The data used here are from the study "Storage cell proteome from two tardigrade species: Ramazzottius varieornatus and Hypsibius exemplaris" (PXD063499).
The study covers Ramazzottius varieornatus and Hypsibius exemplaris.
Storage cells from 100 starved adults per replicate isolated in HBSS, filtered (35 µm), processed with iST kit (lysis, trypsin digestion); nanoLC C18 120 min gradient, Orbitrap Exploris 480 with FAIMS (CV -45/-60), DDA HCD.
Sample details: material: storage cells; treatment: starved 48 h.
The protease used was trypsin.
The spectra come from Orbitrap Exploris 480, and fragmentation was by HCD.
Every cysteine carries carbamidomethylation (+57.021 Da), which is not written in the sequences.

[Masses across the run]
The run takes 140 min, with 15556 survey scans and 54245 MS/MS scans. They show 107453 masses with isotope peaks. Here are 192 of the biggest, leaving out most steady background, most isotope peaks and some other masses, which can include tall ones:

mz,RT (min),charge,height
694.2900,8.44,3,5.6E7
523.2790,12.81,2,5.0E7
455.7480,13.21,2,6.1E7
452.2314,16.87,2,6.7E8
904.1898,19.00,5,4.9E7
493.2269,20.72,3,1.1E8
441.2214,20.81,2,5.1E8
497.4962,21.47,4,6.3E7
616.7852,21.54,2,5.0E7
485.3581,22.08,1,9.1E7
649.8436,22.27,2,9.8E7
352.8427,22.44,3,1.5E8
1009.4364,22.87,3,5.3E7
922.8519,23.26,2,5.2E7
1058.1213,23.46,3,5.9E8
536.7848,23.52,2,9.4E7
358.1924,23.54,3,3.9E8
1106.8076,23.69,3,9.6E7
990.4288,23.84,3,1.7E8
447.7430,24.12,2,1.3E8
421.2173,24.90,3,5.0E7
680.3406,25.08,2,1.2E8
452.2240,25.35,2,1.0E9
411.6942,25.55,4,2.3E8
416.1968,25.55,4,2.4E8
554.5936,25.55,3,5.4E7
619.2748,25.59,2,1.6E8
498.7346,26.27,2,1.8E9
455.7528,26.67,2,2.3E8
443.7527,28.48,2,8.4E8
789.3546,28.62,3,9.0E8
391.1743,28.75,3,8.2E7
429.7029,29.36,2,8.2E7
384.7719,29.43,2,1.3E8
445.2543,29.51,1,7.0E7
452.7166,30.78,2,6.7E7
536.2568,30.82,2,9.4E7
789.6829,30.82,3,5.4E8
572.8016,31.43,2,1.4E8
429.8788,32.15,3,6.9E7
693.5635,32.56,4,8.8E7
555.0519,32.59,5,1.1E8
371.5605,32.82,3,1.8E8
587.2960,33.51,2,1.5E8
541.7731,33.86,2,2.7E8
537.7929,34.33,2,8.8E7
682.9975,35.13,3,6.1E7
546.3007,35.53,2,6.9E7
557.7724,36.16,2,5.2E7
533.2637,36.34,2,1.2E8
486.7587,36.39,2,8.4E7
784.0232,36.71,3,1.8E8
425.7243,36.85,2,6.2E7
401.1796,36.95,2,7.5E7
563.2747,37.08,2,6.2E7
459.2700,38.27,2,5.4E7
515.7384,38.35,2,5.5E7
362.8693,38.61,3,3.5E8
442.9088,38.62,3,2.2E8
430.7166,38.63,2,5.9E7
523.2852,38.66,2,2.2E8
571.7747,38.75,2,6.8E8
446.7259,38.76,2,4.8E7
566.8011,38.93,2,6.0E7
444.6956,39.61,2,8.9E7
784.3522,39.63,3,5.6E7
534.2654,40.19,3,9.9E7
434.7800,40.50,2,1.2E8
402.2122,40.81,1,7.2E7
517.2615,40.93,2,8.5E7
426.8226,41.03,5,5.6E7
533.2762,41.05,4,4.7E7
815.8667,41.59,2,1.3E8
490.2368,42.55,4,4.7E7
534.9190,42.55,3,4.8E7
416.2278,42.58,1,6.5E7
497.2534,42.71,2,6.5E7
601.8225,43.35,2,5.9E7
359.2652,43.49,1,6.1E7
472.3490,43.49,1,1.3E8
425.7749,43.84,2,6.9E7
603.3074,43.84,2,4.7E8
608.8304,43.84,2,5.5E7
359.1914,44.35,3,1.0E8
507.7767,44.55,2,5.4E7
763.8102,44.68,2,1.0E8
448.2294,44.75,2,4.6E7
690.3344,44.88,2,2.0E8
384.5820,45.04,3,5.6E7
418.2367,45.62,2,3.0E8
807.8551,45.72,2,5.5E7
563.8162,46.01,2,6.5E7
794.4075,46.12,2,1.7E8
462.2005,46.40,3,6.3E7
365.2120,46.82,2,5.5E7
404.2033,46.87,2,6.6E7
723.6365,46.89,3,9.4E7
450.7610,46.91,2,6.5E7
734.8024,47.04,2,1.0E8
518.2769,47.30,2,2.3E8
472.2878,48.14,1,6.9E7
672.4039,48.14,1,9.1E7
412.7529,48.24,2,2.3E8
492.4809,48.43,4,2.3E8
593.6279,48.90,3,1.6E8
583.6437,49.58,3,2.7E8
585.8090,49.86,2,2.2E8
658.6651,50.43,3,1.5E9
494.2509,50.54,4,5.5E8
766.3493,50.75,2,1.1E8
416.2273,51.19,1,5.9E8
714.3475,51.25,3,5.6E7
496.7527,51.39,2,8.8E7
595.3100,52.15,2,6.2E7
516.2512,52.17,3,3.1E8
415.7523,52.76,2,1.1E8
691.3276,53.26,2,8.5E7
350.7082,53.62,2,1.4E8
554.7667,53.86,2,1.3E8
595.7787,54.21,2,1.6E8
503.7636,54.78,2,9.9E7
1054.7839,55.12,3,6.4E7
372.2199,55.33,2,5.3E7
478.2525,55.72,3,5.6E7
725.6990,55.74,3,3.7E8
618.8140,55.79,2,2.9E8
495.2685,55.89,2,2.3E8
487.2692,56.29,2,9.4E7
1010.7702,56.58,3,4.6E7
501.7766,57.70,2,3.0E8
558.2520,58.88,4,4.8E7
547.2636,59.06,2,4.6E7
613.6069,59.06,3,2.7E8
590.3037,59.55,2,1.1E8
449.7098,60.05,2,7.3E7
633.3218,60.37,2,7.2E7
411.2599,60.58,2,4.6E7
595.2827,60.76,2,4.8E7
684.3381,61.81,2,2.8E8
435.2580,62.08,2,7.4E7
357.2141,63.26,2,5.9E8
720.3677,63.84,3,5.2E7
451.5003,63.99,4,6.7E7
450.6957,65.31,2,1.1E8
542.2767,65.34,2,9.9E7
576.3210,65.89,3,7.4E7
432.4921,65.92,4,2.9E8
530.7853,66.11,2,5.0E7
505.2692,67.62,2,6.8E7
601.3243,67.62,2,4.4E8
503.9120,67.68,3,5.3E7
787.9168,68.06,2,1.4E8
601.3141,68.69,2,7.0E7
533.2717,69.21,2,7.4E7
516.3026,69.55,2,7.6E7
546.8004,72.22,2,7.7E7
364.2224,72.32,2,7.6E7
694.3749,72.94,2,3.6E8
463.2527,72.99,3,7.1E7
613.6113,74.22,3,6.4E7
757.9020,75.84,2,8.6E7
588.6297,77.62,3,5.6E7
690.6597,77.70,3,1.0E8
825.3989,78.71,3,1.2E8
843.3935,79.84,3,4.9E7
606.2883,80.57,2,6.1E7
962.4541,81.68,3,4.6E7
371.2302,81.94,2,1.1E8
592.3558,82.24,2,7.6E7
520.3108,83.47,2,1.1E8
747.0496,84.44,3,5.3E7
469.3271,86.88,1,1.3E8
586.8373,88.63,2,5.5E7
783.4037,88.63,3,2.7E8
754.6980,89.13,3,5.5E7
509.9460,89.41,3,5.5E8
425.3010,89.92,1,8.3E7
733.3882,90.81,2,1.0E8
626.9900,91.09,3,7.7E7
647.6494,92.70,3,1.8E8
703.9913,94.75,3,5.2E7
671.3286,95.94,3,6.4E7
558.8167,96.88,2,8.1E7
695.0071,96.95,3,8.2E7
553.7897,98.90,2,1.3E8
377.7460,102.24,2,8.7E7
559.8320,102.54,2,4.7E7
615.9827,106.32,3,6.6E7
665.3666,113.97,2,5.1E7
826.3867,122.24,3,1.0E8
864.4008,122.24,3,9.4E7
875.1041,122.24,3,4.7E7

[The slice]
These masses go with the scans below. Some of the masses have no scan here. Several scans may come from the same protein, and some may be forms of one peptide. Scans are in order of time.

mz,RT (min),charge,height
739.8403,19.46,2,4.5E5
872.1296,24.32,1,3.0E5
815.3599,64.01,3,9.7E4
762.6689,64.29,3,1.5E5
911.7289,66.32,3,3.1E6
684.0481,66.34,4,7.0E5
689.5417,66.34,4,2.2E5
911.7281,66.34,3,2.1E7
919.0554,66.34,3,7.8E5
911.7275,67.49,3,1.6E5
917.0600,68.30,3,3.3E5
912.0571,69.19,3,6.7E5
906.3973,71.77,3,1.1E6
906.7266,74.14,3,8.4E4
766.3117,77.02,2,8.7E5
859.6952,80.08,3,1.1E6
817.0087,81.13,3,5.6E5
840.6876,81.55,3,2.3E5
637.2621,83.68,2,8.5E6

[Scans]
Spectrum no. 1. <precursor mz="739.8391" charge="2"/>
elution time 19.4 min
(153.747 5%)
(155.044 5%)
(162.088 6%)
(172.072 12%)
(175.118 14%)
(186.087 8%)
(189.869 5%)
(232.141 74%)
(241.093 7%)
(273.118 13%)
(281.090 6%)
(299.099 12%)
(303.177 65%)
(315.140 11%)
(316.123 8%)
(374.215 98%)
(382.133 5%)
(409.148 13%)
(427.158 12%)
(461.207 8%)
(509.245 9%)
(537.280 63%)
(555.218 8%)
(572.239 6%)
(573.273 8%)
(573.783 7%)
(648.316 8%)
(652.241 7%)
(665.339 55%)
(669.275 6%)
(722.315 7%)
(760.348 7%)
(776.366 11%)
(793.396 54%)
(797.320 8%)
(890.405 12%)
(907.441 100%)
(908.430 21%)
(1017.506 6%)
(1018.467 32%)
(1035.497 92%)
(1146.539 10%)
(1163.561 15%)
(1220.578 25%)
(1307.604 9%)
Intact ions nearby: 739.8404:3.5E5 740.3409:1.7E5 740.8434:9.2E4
Marked peaks: b2-NH3 (155.044) | b2 (172.072) | y1 (175.118) | int. GQ (186.087) | y2 (232.141) | b3-H2O (241.093) | int. SGQ (273.118) | b4-NH3 (299.099) | y3 (303.177) | b4 (316.123) | y4 (374.215) | b5-NH3 (427.158) | y5 (537.280) | b6-NH3 (555.218) | b6 (572.239) | y6-NH3 (648.316) | y6 (665.339) | y7-NH3 (776.366) | y7 (793.396) | b8-NH3 (797.320) | y8-NH3 (890.405) | y8 (907.441) | y9-NH3 (1018.467) | y9 (1035.497) | y10-NH3 (1146.539) | y10 (1163.561) | y11 (1220.578) | y12 (1307.604)
Assignment: GNSGQQNQQYAAGR
Conf.: 0.99
Protein: Uncharacterized protein (RvY_15624-1, A0A1D1VWR4)

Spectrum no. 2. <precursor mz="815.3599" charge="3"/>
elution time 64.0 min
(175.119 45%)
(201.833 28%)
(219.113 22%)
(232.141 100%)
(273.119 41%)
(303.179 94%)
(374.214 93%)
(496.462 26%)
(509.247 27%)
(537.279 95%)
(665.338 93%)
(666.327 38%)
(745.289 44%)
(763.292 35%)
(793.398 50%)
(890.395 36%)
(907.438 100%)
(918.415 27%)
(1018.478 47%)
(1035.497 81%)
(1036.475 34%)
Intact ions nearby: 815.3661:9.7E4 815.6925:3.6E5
Relative to scan 1, this peptide measures about 965.39 Da heavier. Shared peaks include that scan's y2, y3, y4, y5, y6, y7, y8 and y9.
Marked peaks: y1 (175.119) | y2 (232.141) | b3 (273.119) | y3 (303.179) | y4 (374.214) | y5 (537.279) | y6 (665.338) | b8-NH3 (763.292) | y7 (793.398) | y8 (907.438) | y9-NH3 (1018.478) | y9 (1035.497)
Assignment: TGNFGSDTWGNSGQQNQQYAAGR
Conf.: 0.90
Protein: Uncharacterized protein (RvY_15624-1, A0A1D1VWR4)

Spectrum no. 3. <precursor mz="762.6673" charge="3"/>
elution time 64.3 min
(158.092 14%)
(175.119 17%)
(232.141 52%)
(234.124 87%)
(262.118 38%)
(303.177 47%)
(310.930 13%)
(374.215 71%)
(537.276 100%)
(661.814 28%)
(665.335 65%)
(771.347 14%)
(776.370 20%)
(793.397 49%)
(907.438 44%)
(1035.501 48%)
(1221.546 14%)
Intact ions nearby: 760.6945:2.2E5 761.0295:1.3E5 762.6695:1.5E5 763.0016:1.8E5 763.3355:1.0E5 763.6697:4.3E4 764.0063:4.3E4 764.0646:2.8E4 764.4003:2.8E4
Compared with scan 2, the neutral mass is about 158.08 Da lighter. Shared peaks include scan 2's y2, y3, y4, y5, y6, y7, y8 and y9.
Marked peaks: y1-NH3 (158.092) | y1 (175.119) | y2 (232.141) | a2 (234.124) | b2 (262.118) | y3 (303.177) | y4 (374.215) | y5 (537.276) | y6 (665.335) | y7-NH3 (776.370) | y7 (793.397) | y8 (907.438) | y9 (1035.501)
Assignment: NFGSDTWGNSGQQNQQYAAGR
Conf.: 0.99
Protein: Uncharacterized protein (RvY_15624-1, A0A1D1VWR4)

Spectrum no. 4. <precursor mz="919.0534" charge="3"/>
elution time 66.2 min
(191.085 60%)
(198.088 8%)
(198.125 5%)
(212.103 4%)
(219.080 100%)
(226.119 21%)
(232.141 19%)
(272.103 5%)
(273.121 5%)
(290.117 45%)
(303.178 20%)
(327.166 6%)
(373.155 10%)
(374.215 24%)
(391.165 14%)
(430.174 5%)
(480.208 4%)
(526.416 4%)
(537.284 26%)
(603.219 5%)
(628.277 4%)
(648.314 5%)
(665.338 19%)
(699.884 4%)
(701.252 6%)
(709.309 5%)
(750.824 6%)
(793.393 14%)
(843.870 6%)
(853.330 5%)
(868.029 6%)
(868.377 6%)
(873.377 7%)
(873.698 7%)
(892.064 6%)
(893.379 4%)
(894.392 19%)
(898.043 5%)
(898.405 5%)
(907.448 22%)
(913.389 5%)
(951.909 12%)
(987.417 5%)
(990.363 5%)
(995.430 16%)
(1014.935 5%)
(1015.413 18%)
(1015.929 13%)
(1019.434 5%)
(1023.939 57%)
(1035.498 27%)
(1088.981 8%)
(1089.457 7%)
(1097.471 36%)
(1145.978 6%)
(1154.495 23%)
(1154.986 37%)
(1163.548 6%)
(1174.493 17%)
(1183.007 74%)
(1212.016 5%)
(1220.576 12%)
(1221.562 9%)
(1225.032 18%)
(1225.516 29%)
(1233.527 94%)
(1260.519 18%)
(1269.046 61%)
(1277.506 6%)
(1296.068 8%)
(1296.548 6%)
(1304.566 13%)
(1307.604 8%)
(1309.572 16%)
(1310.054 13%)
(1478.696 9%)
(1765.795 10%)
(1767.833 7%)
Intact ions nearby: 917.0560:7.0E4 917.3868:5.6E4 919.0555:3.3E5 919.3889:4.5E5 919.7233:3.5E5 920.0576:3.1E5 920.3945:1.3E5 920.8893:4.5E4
Compared with scan 2, this peptide measures about 311.08 Da heavier. The peaks in common include that scan's y2, y3, y4, y5, y6, y7, y8 and y9.
Marked peaks: a2 (191.085) | b2 (219.080) | b3-CH4SO (226.119) | y2 (232.141) | b3-H2O (272.103) | int. TGN (273.121) | b3 (290.117) | y3 (303.178) | b4-CH4SO (327.166) | b4-H2O (373.155) | y4 (374.215) | b4 (391.165) | b5-H2O (430.174) | y5 (537.284) | y6-NH3 (648.314) | y6 (665.338) | y7 (793.393) | y8 (907.448) | precursor-NH3(3+) (913.389) | y17(2+) (951.909) | b10 (990.363) | y18(2+) (995.430) | y19-H2O(2+) (1014.935) | y19-NH3(2+) (1015.413) | y19(2+) (1023.939) | y9 (1035.498) | y20(2+) (1097.471) | y21-NH3(2+) (1145.978) | y21(2+) (1154.495) | y10 (1163.548) | y22-NH3(2+) (1174.493) | y22(2+) (1183.007) | y11 (1220.576) | y23(2+) (1233.527) | y24-NH3(2+) (1260.519) | y24(2+) (1269.046) | y25(2+) (1304.566) | y12 (1307.604) | y16 (1765.795)
Assignment: M[+15.9949]AATGNFGSDTWGNSGQQNQQYAAGR + a sodium ion in place of a proton (+21.982 Da) (site open)
Conf.: 0.90
Protein: Uncharacterized protein (RvY_15624-1, A0A1D1VWR4)

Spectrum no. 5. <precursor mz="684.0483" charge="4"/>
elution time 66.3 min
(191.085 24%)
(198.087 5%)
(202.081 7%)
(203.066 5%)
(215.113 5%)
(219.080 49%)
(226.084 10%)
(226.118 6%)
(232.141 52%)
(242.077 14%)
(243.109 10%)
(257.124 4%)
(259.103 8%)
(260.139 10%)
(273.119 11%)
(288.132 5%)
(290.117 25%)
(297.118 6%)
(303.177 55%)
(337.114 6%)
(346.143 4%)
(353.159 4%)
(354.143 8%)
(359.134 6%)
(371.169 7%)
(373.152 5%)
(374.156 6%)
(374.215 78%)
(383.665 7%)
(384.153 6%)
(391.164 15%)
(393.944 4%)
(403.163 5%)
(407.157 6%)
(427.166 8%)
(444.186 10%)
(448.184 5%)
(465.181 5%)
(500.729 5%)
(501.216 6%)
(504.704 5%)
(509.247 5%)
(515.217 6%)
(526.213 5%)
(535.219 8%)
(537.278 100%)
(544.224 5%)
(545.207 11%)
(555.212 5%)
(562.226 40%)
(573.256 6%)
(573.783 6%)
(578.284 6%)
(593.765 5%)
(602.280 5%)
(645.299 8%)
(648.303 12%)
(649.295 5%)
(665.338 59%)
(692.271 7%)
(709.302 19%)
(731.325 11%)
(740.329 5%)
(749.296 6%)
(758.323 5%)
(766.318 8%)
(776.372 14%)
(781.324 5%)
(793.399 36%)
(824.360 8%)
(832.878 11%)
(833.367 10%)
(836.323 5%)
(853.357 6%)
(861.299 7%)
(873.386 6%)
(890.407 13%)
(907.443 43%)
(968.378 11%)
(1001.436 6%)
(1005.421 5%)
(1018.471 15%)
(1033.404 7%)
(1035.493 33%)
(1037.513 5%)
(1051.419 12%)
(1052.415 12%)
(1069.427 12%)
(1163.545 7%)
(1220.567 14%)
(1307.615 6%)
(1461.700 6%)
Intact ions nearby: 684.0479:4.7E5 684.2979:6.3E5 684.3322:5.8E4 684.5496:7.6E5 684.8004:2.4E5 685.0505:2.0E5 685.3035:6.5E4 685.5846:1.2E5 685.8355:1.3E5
Relative to scan 4, this peptide measures about 21.97 Da lighter. The peaks in common include scan 4's y5, y6, y7, y8, y9, y10, y11 and y12. Moved by the same mass: that scan's b10 to 968.378.
Marked peaks: a2 (191.085) | int. NS (202.081) | int. SD (203.066) | y2-NH3 (215.113) | b2 (219.080) | b3-CH4SO (226.118) | y2 (232.141) | int. QN (243.109) | int. QQ (257.124) | int. GNS (259.103) | int. TW-CO (260.139) | int. TGN (273.119) | int. TW (288.132) | b3 (290.117) | y3 (303.177) | int. QQN (371.169) | b4-H2O (373.152) | y4 (374.215) | b4 (391.164) | int. DTW (403.163) | int. FGSD (407.157) | b5 (448.184) | y5 (537.278) | b6-H2O (544.224) | b6-NH3 (545.207) | b6 (562.226) | y11-NH3(2+) (602.280) | y12-H2O(2+) (645.299) | y6-NH3 (648.303) | y6 (665.338) | b7-NH3 (692.271) | b7 (709.302) | y14-NH3(2+) (731.325) | b8-NH3 (749.296) | b8 (766.318) | y7-NH3 (776.372) | y7 (793.399) | y15-NH3(2+) (824.360) | y15(2+) (832.878) | b9-NH3 (836.323) | b9 (853.357) | y8-NH3 (890.407) | y8 (907.443) | b10 (968.378) | b11-CH4SO (1005.421) | y9-NH3 (1018.471) | y9 (1035.493) | b11-H2O (1051.419) | b11-NH3 (1052.415) | b11 (1069.427) | y10 (1163.545) | y11 (1220.567) | y12 (1307.615)
Assignment: M[+15.9949]AATGNFGSDTWGNSGQQNQQYAAGR
Conf.: 0.99
Protein: Uncharacterized protein (RvY_15624-1, A0A1D1VWR4)

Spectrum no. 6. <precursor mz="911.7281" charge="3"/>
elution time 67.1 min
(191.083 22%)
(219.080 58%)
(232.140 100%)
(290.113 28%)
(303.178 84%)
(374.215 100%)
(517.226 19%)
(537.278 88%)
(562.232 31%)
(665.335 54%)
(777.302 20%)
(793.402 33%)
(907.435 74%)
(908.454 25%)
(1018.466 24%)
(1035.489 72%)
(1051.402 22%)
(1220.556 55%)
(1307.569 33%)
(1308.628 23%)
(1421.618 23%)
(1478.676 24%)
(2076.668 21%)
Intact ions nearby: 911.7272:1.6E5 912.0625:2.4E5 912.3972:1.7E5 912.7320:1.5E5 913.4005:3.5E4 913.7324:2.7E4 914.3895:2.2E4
Same neutral mass as scan 5, at another charge. Recurring here: that scan's y3, y4, y5, y6, y7, y8, y9 and y11.
Marked peaks: a2 (191.083) | b2 (219.080) | y2 (232.140) | b3 (290.113) | y3 (303.178) | y4 (374.215) | y5 (537.278) | b6 (562.232) | y6 (665.335) | y7 (793.402) | y8 (907.435) | y9-NH3 (1018.466) | y9 (1035.489) | b11-H2O (1051.402) | y11 (1220.556) | y14 (1478.676)
Assignment: M[+15.9949]AATGNFGSDTWGNSGQQNQQYAAGR
Conf.: 0.99
Protein: Uncharacterized protein (RvY_15624-1, A0A1D1VWR4)

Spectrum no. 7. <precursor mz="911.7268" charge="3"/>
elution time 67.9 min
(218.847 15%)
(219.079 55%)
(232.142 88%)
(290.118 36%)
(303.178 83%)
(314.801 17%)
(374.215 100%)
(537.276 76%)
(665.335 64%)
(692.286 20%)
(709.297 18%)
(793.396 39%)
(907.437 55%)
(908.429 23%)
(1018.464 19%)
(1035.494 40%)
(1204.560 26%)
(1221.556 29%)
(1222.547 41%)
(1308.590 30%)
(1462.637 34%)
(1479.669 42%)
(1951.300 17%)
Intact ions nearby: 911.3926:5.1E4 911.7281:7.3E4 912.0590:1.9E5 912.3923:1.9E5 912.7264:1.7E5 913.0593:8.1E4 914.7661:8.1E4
Same precursor as scan 6. Shared peaks include scan 6's y2, y3, y4, y5, y6, y7, y8 and y9.
Marked peaks: b2 (219.079) | y2 (232.142) | b3 (290.118) | y3 (303.178) | y4 (374.215) | y5 (537.276) | y6 (665.335) | b7 (709.297) | y7 (793.396) | y8 (907.437) | y9-NH3 (1018.464) | y9 (1035.494) | y23(2+) (1222.547)
Assignment: M[+15.9949]AATGNFGSDTWGNSGQQNQQYAAGR
Conf.: 0.90
Protein: Uncharacterized protein (RvY_15624-1, A0A1D1VWR4)

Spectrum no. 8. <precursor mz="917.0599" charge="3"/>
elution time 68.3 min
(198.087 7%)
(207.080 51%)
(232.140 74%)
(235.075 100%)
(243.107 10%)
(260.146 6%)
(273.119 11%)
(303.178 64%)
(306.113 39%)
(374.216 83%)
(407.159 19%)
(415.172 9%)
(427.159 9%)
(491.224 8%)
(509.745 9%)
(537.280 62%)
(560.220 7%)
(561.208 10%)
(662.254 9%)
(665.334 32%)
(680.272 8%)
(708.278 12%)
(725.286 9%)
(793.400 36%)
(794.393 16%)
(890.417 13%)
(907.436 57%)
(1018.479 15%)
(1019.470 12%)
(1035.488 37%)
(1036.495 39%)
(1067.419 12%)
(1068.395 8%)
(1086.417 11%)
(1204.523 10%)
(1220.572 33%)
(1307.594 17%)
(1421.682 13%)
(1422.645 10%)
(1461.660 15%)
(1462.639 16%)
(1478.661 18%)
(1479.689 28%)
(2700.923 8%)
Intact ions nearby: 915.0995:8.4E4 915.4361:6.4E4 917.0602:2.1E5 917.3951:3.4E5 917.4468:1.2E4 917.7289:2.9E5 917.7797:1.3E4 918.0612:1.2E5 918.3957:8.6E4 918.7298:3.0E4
Relative to scan 5, this peptide measures about 15.99 Da heavier. The peaks in common include that scan's y4, y5, y6, y7, y8, y9, y11 and y12. Shifted by that mass: that scan's b2 to 235.075, b3 to 306.113, b4 to 407.159, b7 to 725.286.
Marked peaks: a2 (207.080) | y2 (232.140) | b2 (235.075) | int. QN (243.107) | int. TGN (273.119) | y3 (303.178) | b3 (306.113) | y4 (374.216) | b4 (407.159) | int. QQYA (491.224) | y9-NH3(2+) (509.745) | y5 (537.280) | b6-H2O (560.220) | b6-NH3 (561.208) | y6 (665.334) | b7-NH3 (708.278) | b7 (725.286) | y7 (793.400) | y8-NH3 (890.417) | y8 (907.436) | y9-NH3 (1018.479) | y9 (1035.488) | y9 iso1 (1036.495) | b11-H2O (1067.419) | b11-NH3 (1068.395) | y11 (1220.572) | y12 (1307.594) | y14-NH3 (1461.660) | y14 (1478.661)
Assignment: M[+31.9898]AATGNFGSDTWGNSGQQNQQYAAGR
Conf.: 0.90
Protein: Uncharacterized protein (RvY_15624-1, A0A1D1VWR4)

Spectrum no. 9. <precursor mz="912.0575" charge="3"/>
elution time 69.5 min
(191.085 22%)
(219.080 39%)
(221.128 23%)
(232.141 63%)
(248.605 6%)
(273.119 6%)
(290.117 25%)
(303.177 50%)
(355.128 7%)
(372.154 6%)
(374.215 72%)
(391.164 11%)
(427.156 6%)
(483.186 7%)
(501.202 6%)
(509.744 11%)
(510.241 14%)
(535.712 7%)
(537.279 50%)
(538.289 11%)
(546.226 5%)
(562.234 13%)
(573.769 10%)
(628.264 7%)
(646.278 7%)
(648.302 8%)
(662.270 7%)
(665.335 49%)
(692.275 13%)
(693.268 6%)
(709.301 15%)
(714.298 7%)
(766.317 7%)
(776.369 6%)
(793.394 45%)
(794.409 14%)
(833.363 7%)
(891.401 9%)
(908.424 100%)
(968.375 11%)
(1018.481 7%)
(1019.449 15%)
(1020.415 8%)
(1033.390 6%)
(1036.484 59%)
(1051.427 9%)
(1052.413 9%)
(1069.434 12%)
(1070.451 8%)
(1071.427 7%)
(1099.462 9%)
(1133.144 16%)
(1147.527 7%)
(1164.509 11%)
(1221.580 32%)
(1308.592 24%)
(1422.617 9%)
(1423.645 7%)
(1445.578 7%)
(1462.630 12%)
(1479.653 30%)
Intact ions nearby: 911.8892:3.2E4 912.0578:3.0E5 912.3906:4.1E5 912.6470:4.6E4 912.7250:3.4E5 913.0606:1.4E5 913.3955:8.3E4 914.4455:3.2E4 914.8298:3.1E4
Compared with scan 5, the neutral mass is about 0.99 Da heavier. Shared peaks include scan 5's b10, b11, y2, y3, y4, y5, y6 and y7. Shifted by that mass, divided by the ion's charge: that scan's y8 to 908.424, y9 to 1036.484, y11 to 1221.580, y12 to 1308.592, y15(2+) to 833.363.
Marked peaks: a2 (191.085) | b2 (219.080) | y2 (232.141) | int. TGN (273.119) | b3 (290.117) | y3 (303.177) | int. QQN[+0.9840] (372.154) | y4 (374.215) | b4 (391.164) | y5 (537.279) | b6 (562.234) | y12-NH3(2+) (646.278) | y6-NH3 (648.302) | y6 (665.335) | b7-NH3 (692.275) | b7 (709.301) | b8 (766.317) | y7-NH3 (776.369) | y7 (793.394) | y15(2+) (833.363) | y8-NH3 (891.401) | y8 (908.424) | b10 (968.375) | y9-NH3 (1019.449) | y9 (1036.484) | b11-H2O (1051.427) | b11-NH3 (1052.413) | b11 (1069.434) | y10-NH3 (1147.527) | y11 (1221.580) | y12 (1308.592) | y13 (1422.617) | y14-NH3 (1462.630) | y14 (1479.653)
Assignment: M[+15.9949]AATGNFGSDTWGNSGQQN[+0.9840]QQYAAGR
Conf.: 0.98
Protein: Uncharacterized protein (RvY_15624-1, A0A1D1VWR4)

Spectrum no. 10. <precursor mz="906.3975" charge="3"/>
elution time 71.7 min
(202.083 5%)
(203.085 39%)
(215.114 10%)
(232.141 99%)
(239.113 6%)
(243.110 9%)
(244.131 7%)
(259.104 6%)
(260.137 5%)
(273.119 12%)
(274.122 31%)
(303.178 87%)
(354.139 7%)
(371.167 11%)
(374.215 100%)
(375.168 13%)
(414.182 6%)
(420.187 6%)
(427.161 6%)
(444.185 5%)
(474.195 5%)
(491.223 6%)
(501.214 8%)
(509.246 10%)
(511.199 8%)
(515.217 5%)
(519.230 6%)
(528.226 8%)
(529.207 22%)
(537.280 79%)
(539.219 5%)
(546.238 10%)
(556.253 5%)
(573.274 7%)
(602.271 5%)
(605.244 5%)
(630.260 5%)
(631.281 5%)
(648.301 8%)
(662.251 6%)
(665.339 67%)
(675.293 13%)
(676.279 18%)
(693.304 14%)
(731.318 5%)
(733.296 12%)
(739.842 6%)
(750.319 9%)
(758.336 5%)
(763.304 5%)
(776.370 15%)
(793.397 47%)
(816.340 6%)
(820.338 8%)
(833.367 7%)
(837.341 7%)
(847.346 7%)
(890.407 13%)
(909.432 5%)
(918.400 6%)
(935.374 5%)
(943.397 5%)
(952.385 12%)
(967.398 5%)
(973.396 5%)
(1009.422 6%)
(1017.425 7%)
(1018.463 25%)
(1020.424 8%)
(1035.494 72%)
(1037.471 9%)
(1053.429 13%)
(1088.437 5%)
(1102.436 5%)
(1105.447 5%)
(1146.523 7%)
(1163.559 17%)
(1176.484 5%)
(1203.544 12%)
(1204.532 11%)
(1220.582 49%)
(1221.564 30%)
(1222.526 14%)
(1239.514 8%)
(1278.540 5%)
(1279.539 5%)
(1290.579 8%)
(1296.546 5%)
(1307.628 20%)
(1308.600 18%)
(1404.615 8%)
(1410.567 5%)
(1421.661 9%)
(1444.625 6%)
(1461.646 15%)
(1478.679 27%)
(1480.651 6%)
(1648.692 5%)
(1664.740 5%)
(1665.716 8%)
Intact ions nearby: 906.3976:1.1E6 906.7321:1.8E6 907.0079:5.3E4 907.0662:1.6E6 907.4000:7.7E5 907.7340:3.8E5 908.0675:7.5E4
Compared with scan 7, this peptide measures about 15.99 Da lighter. The peaks in common include scan 7's y2, y3, y4, y5, y6, y7, y9 and y23(2+). Moved by the same mass: that scan's b2 to 203.085, b3 to 274.122, b7 to 693.304.
Marked peaks: int. NS (202.083) | b2 (203.085) | y2-NH3 (215.114) | y2 (232.141) | int. QN (243.110) | int. AAT (244.131) | int. GNS (259.104) | int. TGN (273.119) | b3 (274.122) | y3 (303.178) | int. QQN (371.167) | y4 (374.215) | b4 (375.168) | b5-H2O (414.182) | int. QQY (420.187) | int. QQYA (491.223) | b6-H2O (528.226) | b6-NH3 (529.207) | y5 (537.280) | b6 (546.238) | y6 (665.339) | b7-H2O (675.293) | b7-NH3 (676.279) | b7 (693.304) | b8-NH3 (733.296) | y14(2+) (739.842) | b8 (750.319) | y7-NH3 (776.370) | y7 (793.397) | b9-NH3 (820.338) | y8-NH3 (890.407) | b10 (952.385) | y9-NH3 (1018.463) | y9 (1035.494) | b11 (1053.429) | y10-NH3 (1146.523) | y10 (1163.559) | y11-NH3 (1203.544) | y11 (1220.582) | y23(2+) (1222.526) | b12 (1239.514) | y12-NH3 (1290.579) | b13 (1296.546) | y13-NH3 (1404.615) | b14 (1410.567) | y13 (1421.661) | y14-NH3 (1461.646) | y14 (1478.679) | y15 (1664.740)
Assignment: MAATGNFGSDTWGNSGQQNQQYAAGR
Conf.: 0.99
Protein: Uncharacterized protein (RvY_15624-1, A0A1D1VWR4)

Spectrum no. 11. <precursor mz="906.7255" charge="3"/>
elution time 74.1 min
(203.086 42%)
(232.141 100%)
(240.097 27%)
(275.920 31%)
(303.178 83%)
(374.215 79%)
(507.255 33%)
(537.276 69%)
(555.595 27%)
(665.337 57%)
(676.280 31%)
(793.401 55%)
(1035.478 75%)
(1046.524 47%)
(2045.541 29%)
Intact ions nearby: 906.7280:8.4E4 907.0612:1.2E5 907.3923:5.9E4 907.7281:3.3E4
Marked peaks: b2 (203.086) | y2 (232.141) | y3 (303.178) | y4 (374.215) | y5 (537.276) | y6 (665.337) | b7-NH3 (676.280) | y7 (793.401)
Assignment: MAATGNFGSDTWGNSGQQN[+0.9840]QQYAAGR
Conf.: 0.35
Next best: MAATGNFGSDTWGN[+0.9840]SGQQNQQYAAGR, probability 0.25; MAATGN[+0.9840]FGSDTWGNSGQQNQQYAAGR, probability 0.15; MAATGNFGSDTWGNSGQ[+0.9840]QNQQYAAGR, probability 0.10
Protein: Uncharacterized protein (RvY_15624-1, A0A1D1VWR4), if the peptide is right

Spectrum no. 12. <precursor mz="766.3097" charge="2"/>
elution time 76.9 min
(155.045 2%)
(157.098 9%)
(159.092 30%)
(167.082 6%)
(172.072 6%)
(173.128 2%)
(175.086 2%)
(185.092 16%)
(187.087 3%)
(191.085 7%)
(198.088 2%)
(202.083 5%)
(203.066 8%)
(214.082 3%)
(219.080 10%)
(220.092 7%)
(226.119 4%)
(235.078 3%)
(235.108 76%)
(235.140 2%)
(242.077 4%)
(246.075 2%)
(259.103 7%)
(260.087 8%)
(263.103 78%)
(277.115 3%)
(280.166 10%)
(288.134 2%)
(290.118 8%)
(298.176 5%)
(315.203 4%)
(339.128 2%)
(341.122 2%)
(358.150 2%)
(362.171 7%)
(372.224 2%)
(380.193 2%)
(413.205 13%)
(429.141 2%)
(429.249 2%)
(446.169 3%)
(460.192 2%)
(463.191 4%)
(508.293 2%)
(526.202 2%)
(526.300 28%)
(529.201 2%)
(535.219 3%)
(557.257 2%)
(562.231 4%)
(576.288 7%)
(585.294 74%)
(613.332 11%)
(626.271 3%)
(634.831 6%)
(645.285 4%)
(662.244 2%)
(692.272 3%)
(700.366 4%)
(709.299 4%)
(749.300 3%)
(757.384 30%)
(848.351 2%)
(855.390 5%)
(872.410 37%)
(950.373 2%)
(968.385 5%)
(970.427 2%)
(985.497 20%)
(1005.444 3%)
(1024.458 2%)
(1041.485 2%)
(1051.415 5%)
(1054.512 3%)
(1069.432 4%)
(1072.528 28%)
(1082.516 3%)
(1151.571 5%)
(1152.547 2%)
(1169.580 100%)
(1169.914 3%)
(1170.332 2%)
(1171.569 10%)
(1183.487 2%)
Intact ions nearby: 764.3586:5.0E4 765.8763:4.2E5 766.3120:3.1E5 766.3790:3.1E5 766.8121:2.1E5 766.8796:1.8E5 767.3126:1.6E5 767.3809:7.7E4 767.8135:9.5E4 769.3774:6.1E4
Compared with scan 7, the neutral mass is about 1201.55 Da lighter. Recurring here: scan 7's b2, b3 and b7.
Marked peaks: immonium W (159.092) | a2 (191.085) | y2-H2O (202.083) | y2-NH3 (203.066) | b2 (219.080) | y2 (220.092) | b3-CH4SO (226.119) | y3-H2O (259.103) | y3-NH3 (260.087) | y3 (277.115) | b3 (290.118) | y4-NH3 (446.169) | y4 (463.191) | b6 (562.231) | y6-NH3 (662.244) | b7-NH3 (692.272) | b7 (709.299) | b8-NH3 (749.300) | b10-H2O (950.373) | b10 (968.385) | b11-H2O (1051.415) | b11 (1069.432)
Assignment: M[+15.9949]AATGNFGSDTWGNS
Conf.: 0.98
Protein: Uncharacterized protein (RvY_15624-1, A0A1D1VWR4)

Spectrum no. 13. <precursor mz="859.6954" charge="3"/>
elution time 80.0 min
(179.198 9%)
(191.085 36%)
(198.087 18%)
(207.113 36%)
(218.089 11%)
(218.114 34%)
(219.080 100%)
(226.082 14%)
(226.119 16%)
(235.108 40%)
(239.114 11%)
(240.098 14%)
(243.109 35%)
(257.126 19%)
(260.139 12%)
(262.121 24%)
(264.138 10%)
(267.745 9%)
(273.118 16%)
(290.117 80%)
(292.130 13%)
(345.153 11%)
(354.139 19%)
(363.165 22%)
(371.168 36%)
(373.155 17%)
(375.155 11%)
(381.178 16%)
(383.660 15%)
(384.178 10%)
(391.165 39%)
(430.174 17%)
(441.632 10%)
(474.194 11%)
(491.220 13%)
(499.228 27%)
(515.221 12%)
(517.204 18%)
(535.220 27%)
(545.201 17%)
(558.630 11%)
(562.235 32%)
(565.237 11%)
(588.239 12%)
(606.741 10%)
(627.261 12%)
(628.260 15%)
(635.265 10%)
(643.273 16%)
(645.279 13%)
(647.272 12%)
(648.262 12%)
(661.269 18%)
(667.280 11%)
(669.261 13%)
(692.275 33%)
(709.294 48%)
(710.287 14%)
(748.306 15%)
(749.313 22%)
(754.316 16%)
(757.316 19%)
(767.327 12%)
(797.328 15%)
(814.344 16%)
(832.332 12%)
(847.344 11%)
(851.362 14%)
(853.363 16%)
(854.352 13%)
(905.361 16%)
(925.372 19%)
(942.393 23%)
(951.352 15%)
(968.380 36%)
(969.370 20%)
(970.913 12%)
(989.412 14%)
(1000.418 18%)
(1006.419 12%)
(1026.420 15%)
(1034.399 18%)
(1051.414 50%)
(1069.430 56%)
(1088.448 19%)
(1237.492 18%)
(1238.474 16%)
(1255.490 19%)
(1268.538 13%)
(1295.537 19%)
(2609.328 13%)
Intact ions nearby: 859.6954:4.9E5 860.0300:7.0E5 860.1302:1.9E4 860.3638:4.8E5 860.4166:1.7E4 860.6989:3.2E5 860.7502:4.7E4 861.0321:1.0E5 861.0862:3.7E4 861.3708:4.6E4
Against scan 7, the neutral mass is about 156.09 Da lighter. Shared peaks include that scan's b2, b3 and b7. Shifted by that mass: that scan's y4 to 218.114 (y3 here), y5 to 381.178 (y4 here).
Marked peaks: a2 (191.085) | int. YA-CO (207.113) | y3 (218.114) | b2 (219.080) | b3-CH4SO (226.119) | int. YA (235.108) | int. QN (243.109) | int. QQ (257.126) | a3 (262.121) | int. TGN (273.118) | b3 (290.117) | int. QY (292.130) | y4-H2O (363.165) | int. QQN (371.168) | b4-H2O (373.155) | y4 (381.178) | b4 (391.165) | b5-H2O (430.174) | int. QQNQ (499.228) | b6-NH3 (545.201) | b6 (562.235) | b7-NH3 (692.275) | b7 (709.294) | b8-H2O (748.306) | b9 (853.363) | b10-NH3 (951.352) | b10 (968.380) | b11-H2O (1051.414) | b11 (1069.430) | b12-H2O (1237.492) | b12-NH3 (1238.474)
Assignment: M[+15.9949]AATGNFGSDTWGNSGQQNQQYAAG
Conf.: 0.90
Protein: Uncharacterized protein (RvY_15624-1, A0A1D1VWR4)

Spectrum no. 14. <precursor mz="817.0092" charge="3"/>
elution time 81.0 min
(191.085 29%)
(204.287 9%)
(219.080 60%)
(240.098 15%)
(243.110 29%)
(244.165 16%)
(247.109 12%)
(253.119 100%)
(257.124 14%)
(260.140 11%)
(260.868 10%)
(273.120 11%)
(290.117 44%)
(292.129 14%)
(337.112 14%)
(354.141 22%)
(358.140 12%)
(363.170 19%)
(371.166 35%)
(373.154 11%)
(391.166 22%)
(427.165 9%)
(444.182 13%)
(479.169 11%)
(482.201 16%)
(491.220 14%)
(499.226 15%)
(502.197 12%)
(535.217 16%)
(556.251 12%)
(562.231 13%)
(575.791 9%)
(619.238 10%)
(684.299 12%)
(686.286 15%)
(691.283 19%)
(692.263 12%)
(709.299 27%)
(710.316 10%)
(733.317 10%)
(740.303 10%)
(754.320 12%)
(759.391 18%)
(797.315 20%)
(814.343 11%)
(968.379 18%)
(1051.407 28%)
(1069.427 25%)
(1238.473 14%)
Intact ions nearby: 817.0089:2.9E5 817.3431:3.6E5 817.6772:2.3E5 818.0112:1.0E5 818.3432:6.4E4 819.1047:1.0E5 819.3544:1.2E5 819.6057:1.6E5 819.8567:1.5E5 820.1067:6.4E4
Against scan 13, this peptide measures about 128.06 Da lighter. The peaks in common include scan 13's b2, b3, b4, b6, b7, b10 and b11. Moved by the same mass: that scan's y4 to 253.119 (y2 here).
Marked peaks: a2 (191.085) | b2 (219.080) | int. QN (243.110) | y2 (253.119) | int. QQ (257.124) | int. TGN (273.120) | b3 (290.117) | int. QY (292.129) | y3-H2O (363.170) | int. QQN (371.166) | b4-H2O (373.154) | b4 (391.166) | int. QQNQ (499.226) | b6 (562.231) | b7-H2O (691.283) | b7 (709.299) | b10 (968.379) | b11-H2O (1051.407) | b11 (1069.427) | b12-NH3 (1238.473)
Assignment: M[+15.9949]AATGNFGSDTWGNSGQQNQQYA
Conf.: 0.90
Protein: Uncharacterized protein (RvY_15624-1, A0A1D1VWR4)

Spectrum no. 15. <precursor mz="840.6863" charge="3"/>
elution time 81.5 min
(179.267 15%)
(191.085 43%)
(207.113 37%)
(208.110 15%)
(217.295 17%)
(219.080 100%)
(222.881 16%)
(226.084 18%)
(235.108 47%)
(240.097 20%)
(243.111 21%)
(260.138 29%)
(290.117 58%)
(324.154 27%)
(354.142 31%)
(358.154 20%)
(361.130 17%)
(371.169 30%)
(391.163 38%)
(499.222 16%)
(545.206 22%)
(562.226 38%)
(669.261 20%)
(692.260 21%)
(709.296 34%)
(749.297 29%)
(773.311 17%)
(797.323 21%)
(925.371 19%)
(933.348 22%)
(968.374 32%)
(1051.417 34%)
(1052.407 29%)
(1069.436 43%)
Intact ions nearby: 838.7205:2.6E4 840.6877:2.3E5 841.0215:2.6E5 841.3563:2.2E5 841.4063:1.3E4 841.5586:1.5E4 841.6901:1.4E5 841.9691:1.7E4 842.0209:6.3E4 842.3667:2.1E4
Relative to scan 13, the neutral mass is about 57.03 Da lighter. Shared peaks include scan 13's b2, b3, b4, b6, b7, b10 and b11. Moved by the same mass: scan 13's y4 to 324.154 (y3 here).
Marked peaks: a2 (191.085) | int. YA-CO (207.113) | b2 (219.080) | int. YA (235.108) | b3 (290.117) | y3 (324.154) | int. QQN (371.169) | b4 (391.163) | int. QQNQ (499.222) | b6-NH3 (545.206) | b6 (562.226) | b7-NH3 (692.260) | b7 (709.296) | b8-NH3 (749.297) | b10 (968.374) | b11-H2O (1051.417) | b11-NH3 (1052.407) | b11 (1069.436)
Assignment: M[+15.9949]AATGNFGSDTWGNSGQQNQQYAA
Conf.: 0.90
Protein: Uncharacterized protein (RvY_15624-1, A0A1D1VWR4)

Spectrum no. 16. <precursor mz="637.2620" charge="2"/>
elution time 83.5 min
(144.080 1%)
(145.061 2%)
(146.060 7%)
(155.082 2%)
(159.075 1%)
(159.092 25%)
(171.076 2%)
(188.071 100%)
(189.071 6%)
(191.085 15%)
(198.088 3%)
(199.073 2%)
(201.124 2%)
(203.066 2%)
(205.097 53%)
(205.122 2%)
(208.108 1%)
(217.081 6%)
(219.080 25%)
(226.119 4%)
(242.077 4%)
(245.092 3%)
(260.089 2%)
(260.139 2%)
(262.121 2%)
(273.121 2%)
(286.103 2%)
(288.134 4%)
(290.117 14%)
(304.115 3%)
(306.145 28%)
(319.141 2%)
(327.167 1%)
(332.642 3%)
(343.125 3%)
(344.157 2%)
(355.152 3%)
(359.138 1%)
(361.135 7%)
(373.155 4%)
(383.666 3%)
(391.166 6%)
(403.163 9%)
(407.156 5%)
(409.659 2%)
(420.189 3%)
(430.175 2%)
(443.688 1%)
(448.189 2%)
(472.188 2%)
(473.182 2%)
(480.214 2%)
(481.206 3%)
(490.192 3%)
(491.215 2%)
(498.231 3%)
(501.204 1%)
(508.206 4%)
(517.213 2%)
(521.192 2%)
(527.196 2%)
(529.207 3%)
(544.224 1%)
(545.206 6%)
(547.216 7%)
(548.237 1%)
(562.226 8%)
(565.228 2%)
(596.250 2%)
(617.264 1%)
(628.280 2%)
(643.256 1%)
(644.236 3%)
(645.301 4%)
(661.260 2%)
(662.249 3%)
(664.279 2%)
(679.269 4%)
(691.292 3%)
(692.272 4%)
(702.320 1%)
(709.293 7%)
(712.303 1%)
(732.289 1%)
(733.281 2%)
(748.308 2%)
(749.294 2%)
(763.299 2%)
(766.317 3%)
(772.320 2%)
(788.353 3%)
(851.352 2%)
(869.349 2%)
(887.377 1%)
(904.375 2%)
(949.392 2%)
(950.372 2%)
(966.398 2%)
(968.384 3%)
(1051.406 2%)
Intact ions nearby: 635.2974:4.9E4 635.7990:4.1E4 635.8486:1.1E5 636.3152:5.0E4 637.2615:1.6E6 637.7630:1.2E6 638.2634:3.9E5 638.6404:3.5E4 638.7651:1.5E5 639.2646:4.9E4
Relative to scan 12, the neutral mass is about 258.10 Da lighter. Recurring here: that scan's b2, b3, b6, b7 and b10. Moved by the same mass: that scan's y4 to 205.097 (y1 here).
Marked peaks: int. GS (145.061) | b2-CH4SO (155.082) | int. TG (159.075) | immonium W (159.092) | a2 (191.085) | int. DT-H2O (199.073) | int. SD (203.066) | y1 (205.097) | int. DT (217.081) | b2 (219.080) | b3-CH4SO (226.119) | int. GSD-H2O (242.077) | int. GSD (260.089) | a3 (262.121) | int. TGN (273.121) | int. SDT-H2O (286.103) | y2-H2O (288.134) | b3 (290.117) | int. SDT (304.115) | y2 (306.145) | int. GNF (319.141) | b4-CH4SO (327.167) | int. ATGN (344.157) | int. GSDT (361.135) | b4-H2O (373.155) | b4 (391.166) | y3-H2O (403.163) | int. FGSD (407.156) | a5 (420.189) | b5-H2O (430.175) | b5 (448.189) | y4-H2O (490.192) | b6-CH4SO (498.231) | y4 (508.206) | b6-H2O (544.224) | b6-NH3 (545.206) | y5-H2O (547.216) | b6 (562.226) | y5 (565.228) | b7-CH4SO (645.301) | b7-H2O (691.292) | b7-NH3 (692.272) | b8-CH4SO (702.320) | b7 (709.293) | y6 (712.303) | b8-H2O (748.308) | b8-NH3 (749.294) | b8 (766.317) | b10-CH4SO (904.375) | b10-H2O (950.372) | y9-H2O (966.398) | b10 (968.384) | b11-H2O (1051.406)
Assignment: M[+15.9949]AATGNFGSDTW
Conf.: 0.99
Protein: Uncharacterized protein (RvY_15624-1, A0A1D1VWR4)

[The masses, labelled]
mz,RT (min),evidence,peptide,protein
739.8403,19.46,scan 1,GNSGQQNQQYAAGR,Uncharacterized protein (A0A1D1VWR4)
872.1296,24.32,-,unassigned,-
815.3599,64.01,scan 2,TGNFGSDTWGNSGQQNQQYAAGR,Uncharacterized protein (A0A1D1VWR4)
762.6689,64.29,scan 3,NFGSDTWGNSGQQNQQYAAGR,Uncharacterized protein (A0A1D1VWR4)
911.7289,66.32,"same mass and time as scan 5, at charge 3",M[+15.9949]AATGNFGSDTWGNSGQQNQQYAAGR,Uncharacterized protein (A0A1D1VWR4)
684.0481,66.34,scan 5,M[+15.9949]AATGNFGSDTWGNSGQQNQQYAAGR,Uncharacterized protein (A0A1D1VWR4)
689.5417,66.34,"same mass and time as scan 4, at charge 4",M[+15.9949]AATGNFGSDTWGNSGQQNQQYAAGR with a sodium ion in place of a proton (+21.982 Da) (unlocalised),Uncharacterized protein (A0A1D1VWR4)
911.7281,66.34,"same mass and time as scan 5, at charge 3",M[+15.9949]AATGNFGSDTWGNSGQQNQQYAAGR,Uncharacterized protein (A0A1D1VWR4)
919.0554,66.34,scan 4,M[+15.9949]AATGNFGSDTWGNSGQQNQQYAAGR + a sodium ion in place of a proton (+21.982 Da) (site open),Uncharacterized protein (A0A1D1VWR4)
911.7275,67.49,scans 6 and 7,M[+15.9949]AATGNFGSDTWGNSGQQNQQYAAGR,Uncharacterized protein (A0A1D1VWR4)
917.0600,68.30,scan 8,M[+31.9898]AATGNFGSDTWGNSGQQNQQYAAGR,Uncharacterized protein (A0A1D1VWR4)
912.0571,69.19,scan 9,M[+15.9949]AATGNFGSDTWGNSGQQN[+0.9840]QQYAAGR,Uncharacterized protein (A0A1D1VWR4)
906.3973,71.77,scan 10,MAATGNFGSDTWGNSGQQNQQYAAGR,Uncharacterized protein (A0A1D1VWR4)
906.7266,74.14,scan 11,MAATGNFGSDTWGNSGQQN[+0.9840]QQYAAGR (only a guess),"Uncharacterized protein (A0A1D1VWR4), if the peptide is right"
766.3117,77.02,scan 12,M[+15.9949]AATGNFGSDTWGNS,Uncharacterized protein (A0A1D1VWR4)
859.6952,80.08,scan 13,M[+15.9949]AATGNFGSDTWGNSGQQNQQYAAG,Uncharacterized protein (A0A1D1VWR4)
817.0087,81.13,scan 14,M[+15.9949]AATGNFGSDTWGNSGQQNQQYA,Uncharacterized protein (A0A1D1VWR4)
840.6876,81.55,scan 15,M[+15.9949]AATGNFGSDTWGNSGQQNQQYAA,Uncharacterized protein (A0A1D1VWR4)
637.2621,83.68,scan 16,M[+15.9949]AATGNFGSDTW,Uncharacterized protein (A0A1D1VWR4)

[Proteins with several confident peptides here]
- Scans 1, 2, 3, 4, 5, 6, 7, 8, 9, 10, 12, 13, 14, 15 and 16: 9 peptides of Uncharacterized protein (RvY_15624-1, A0A1D1VWR4). These scans cover residues 39-64 of its 392 residues. Scan 11 may belong here too.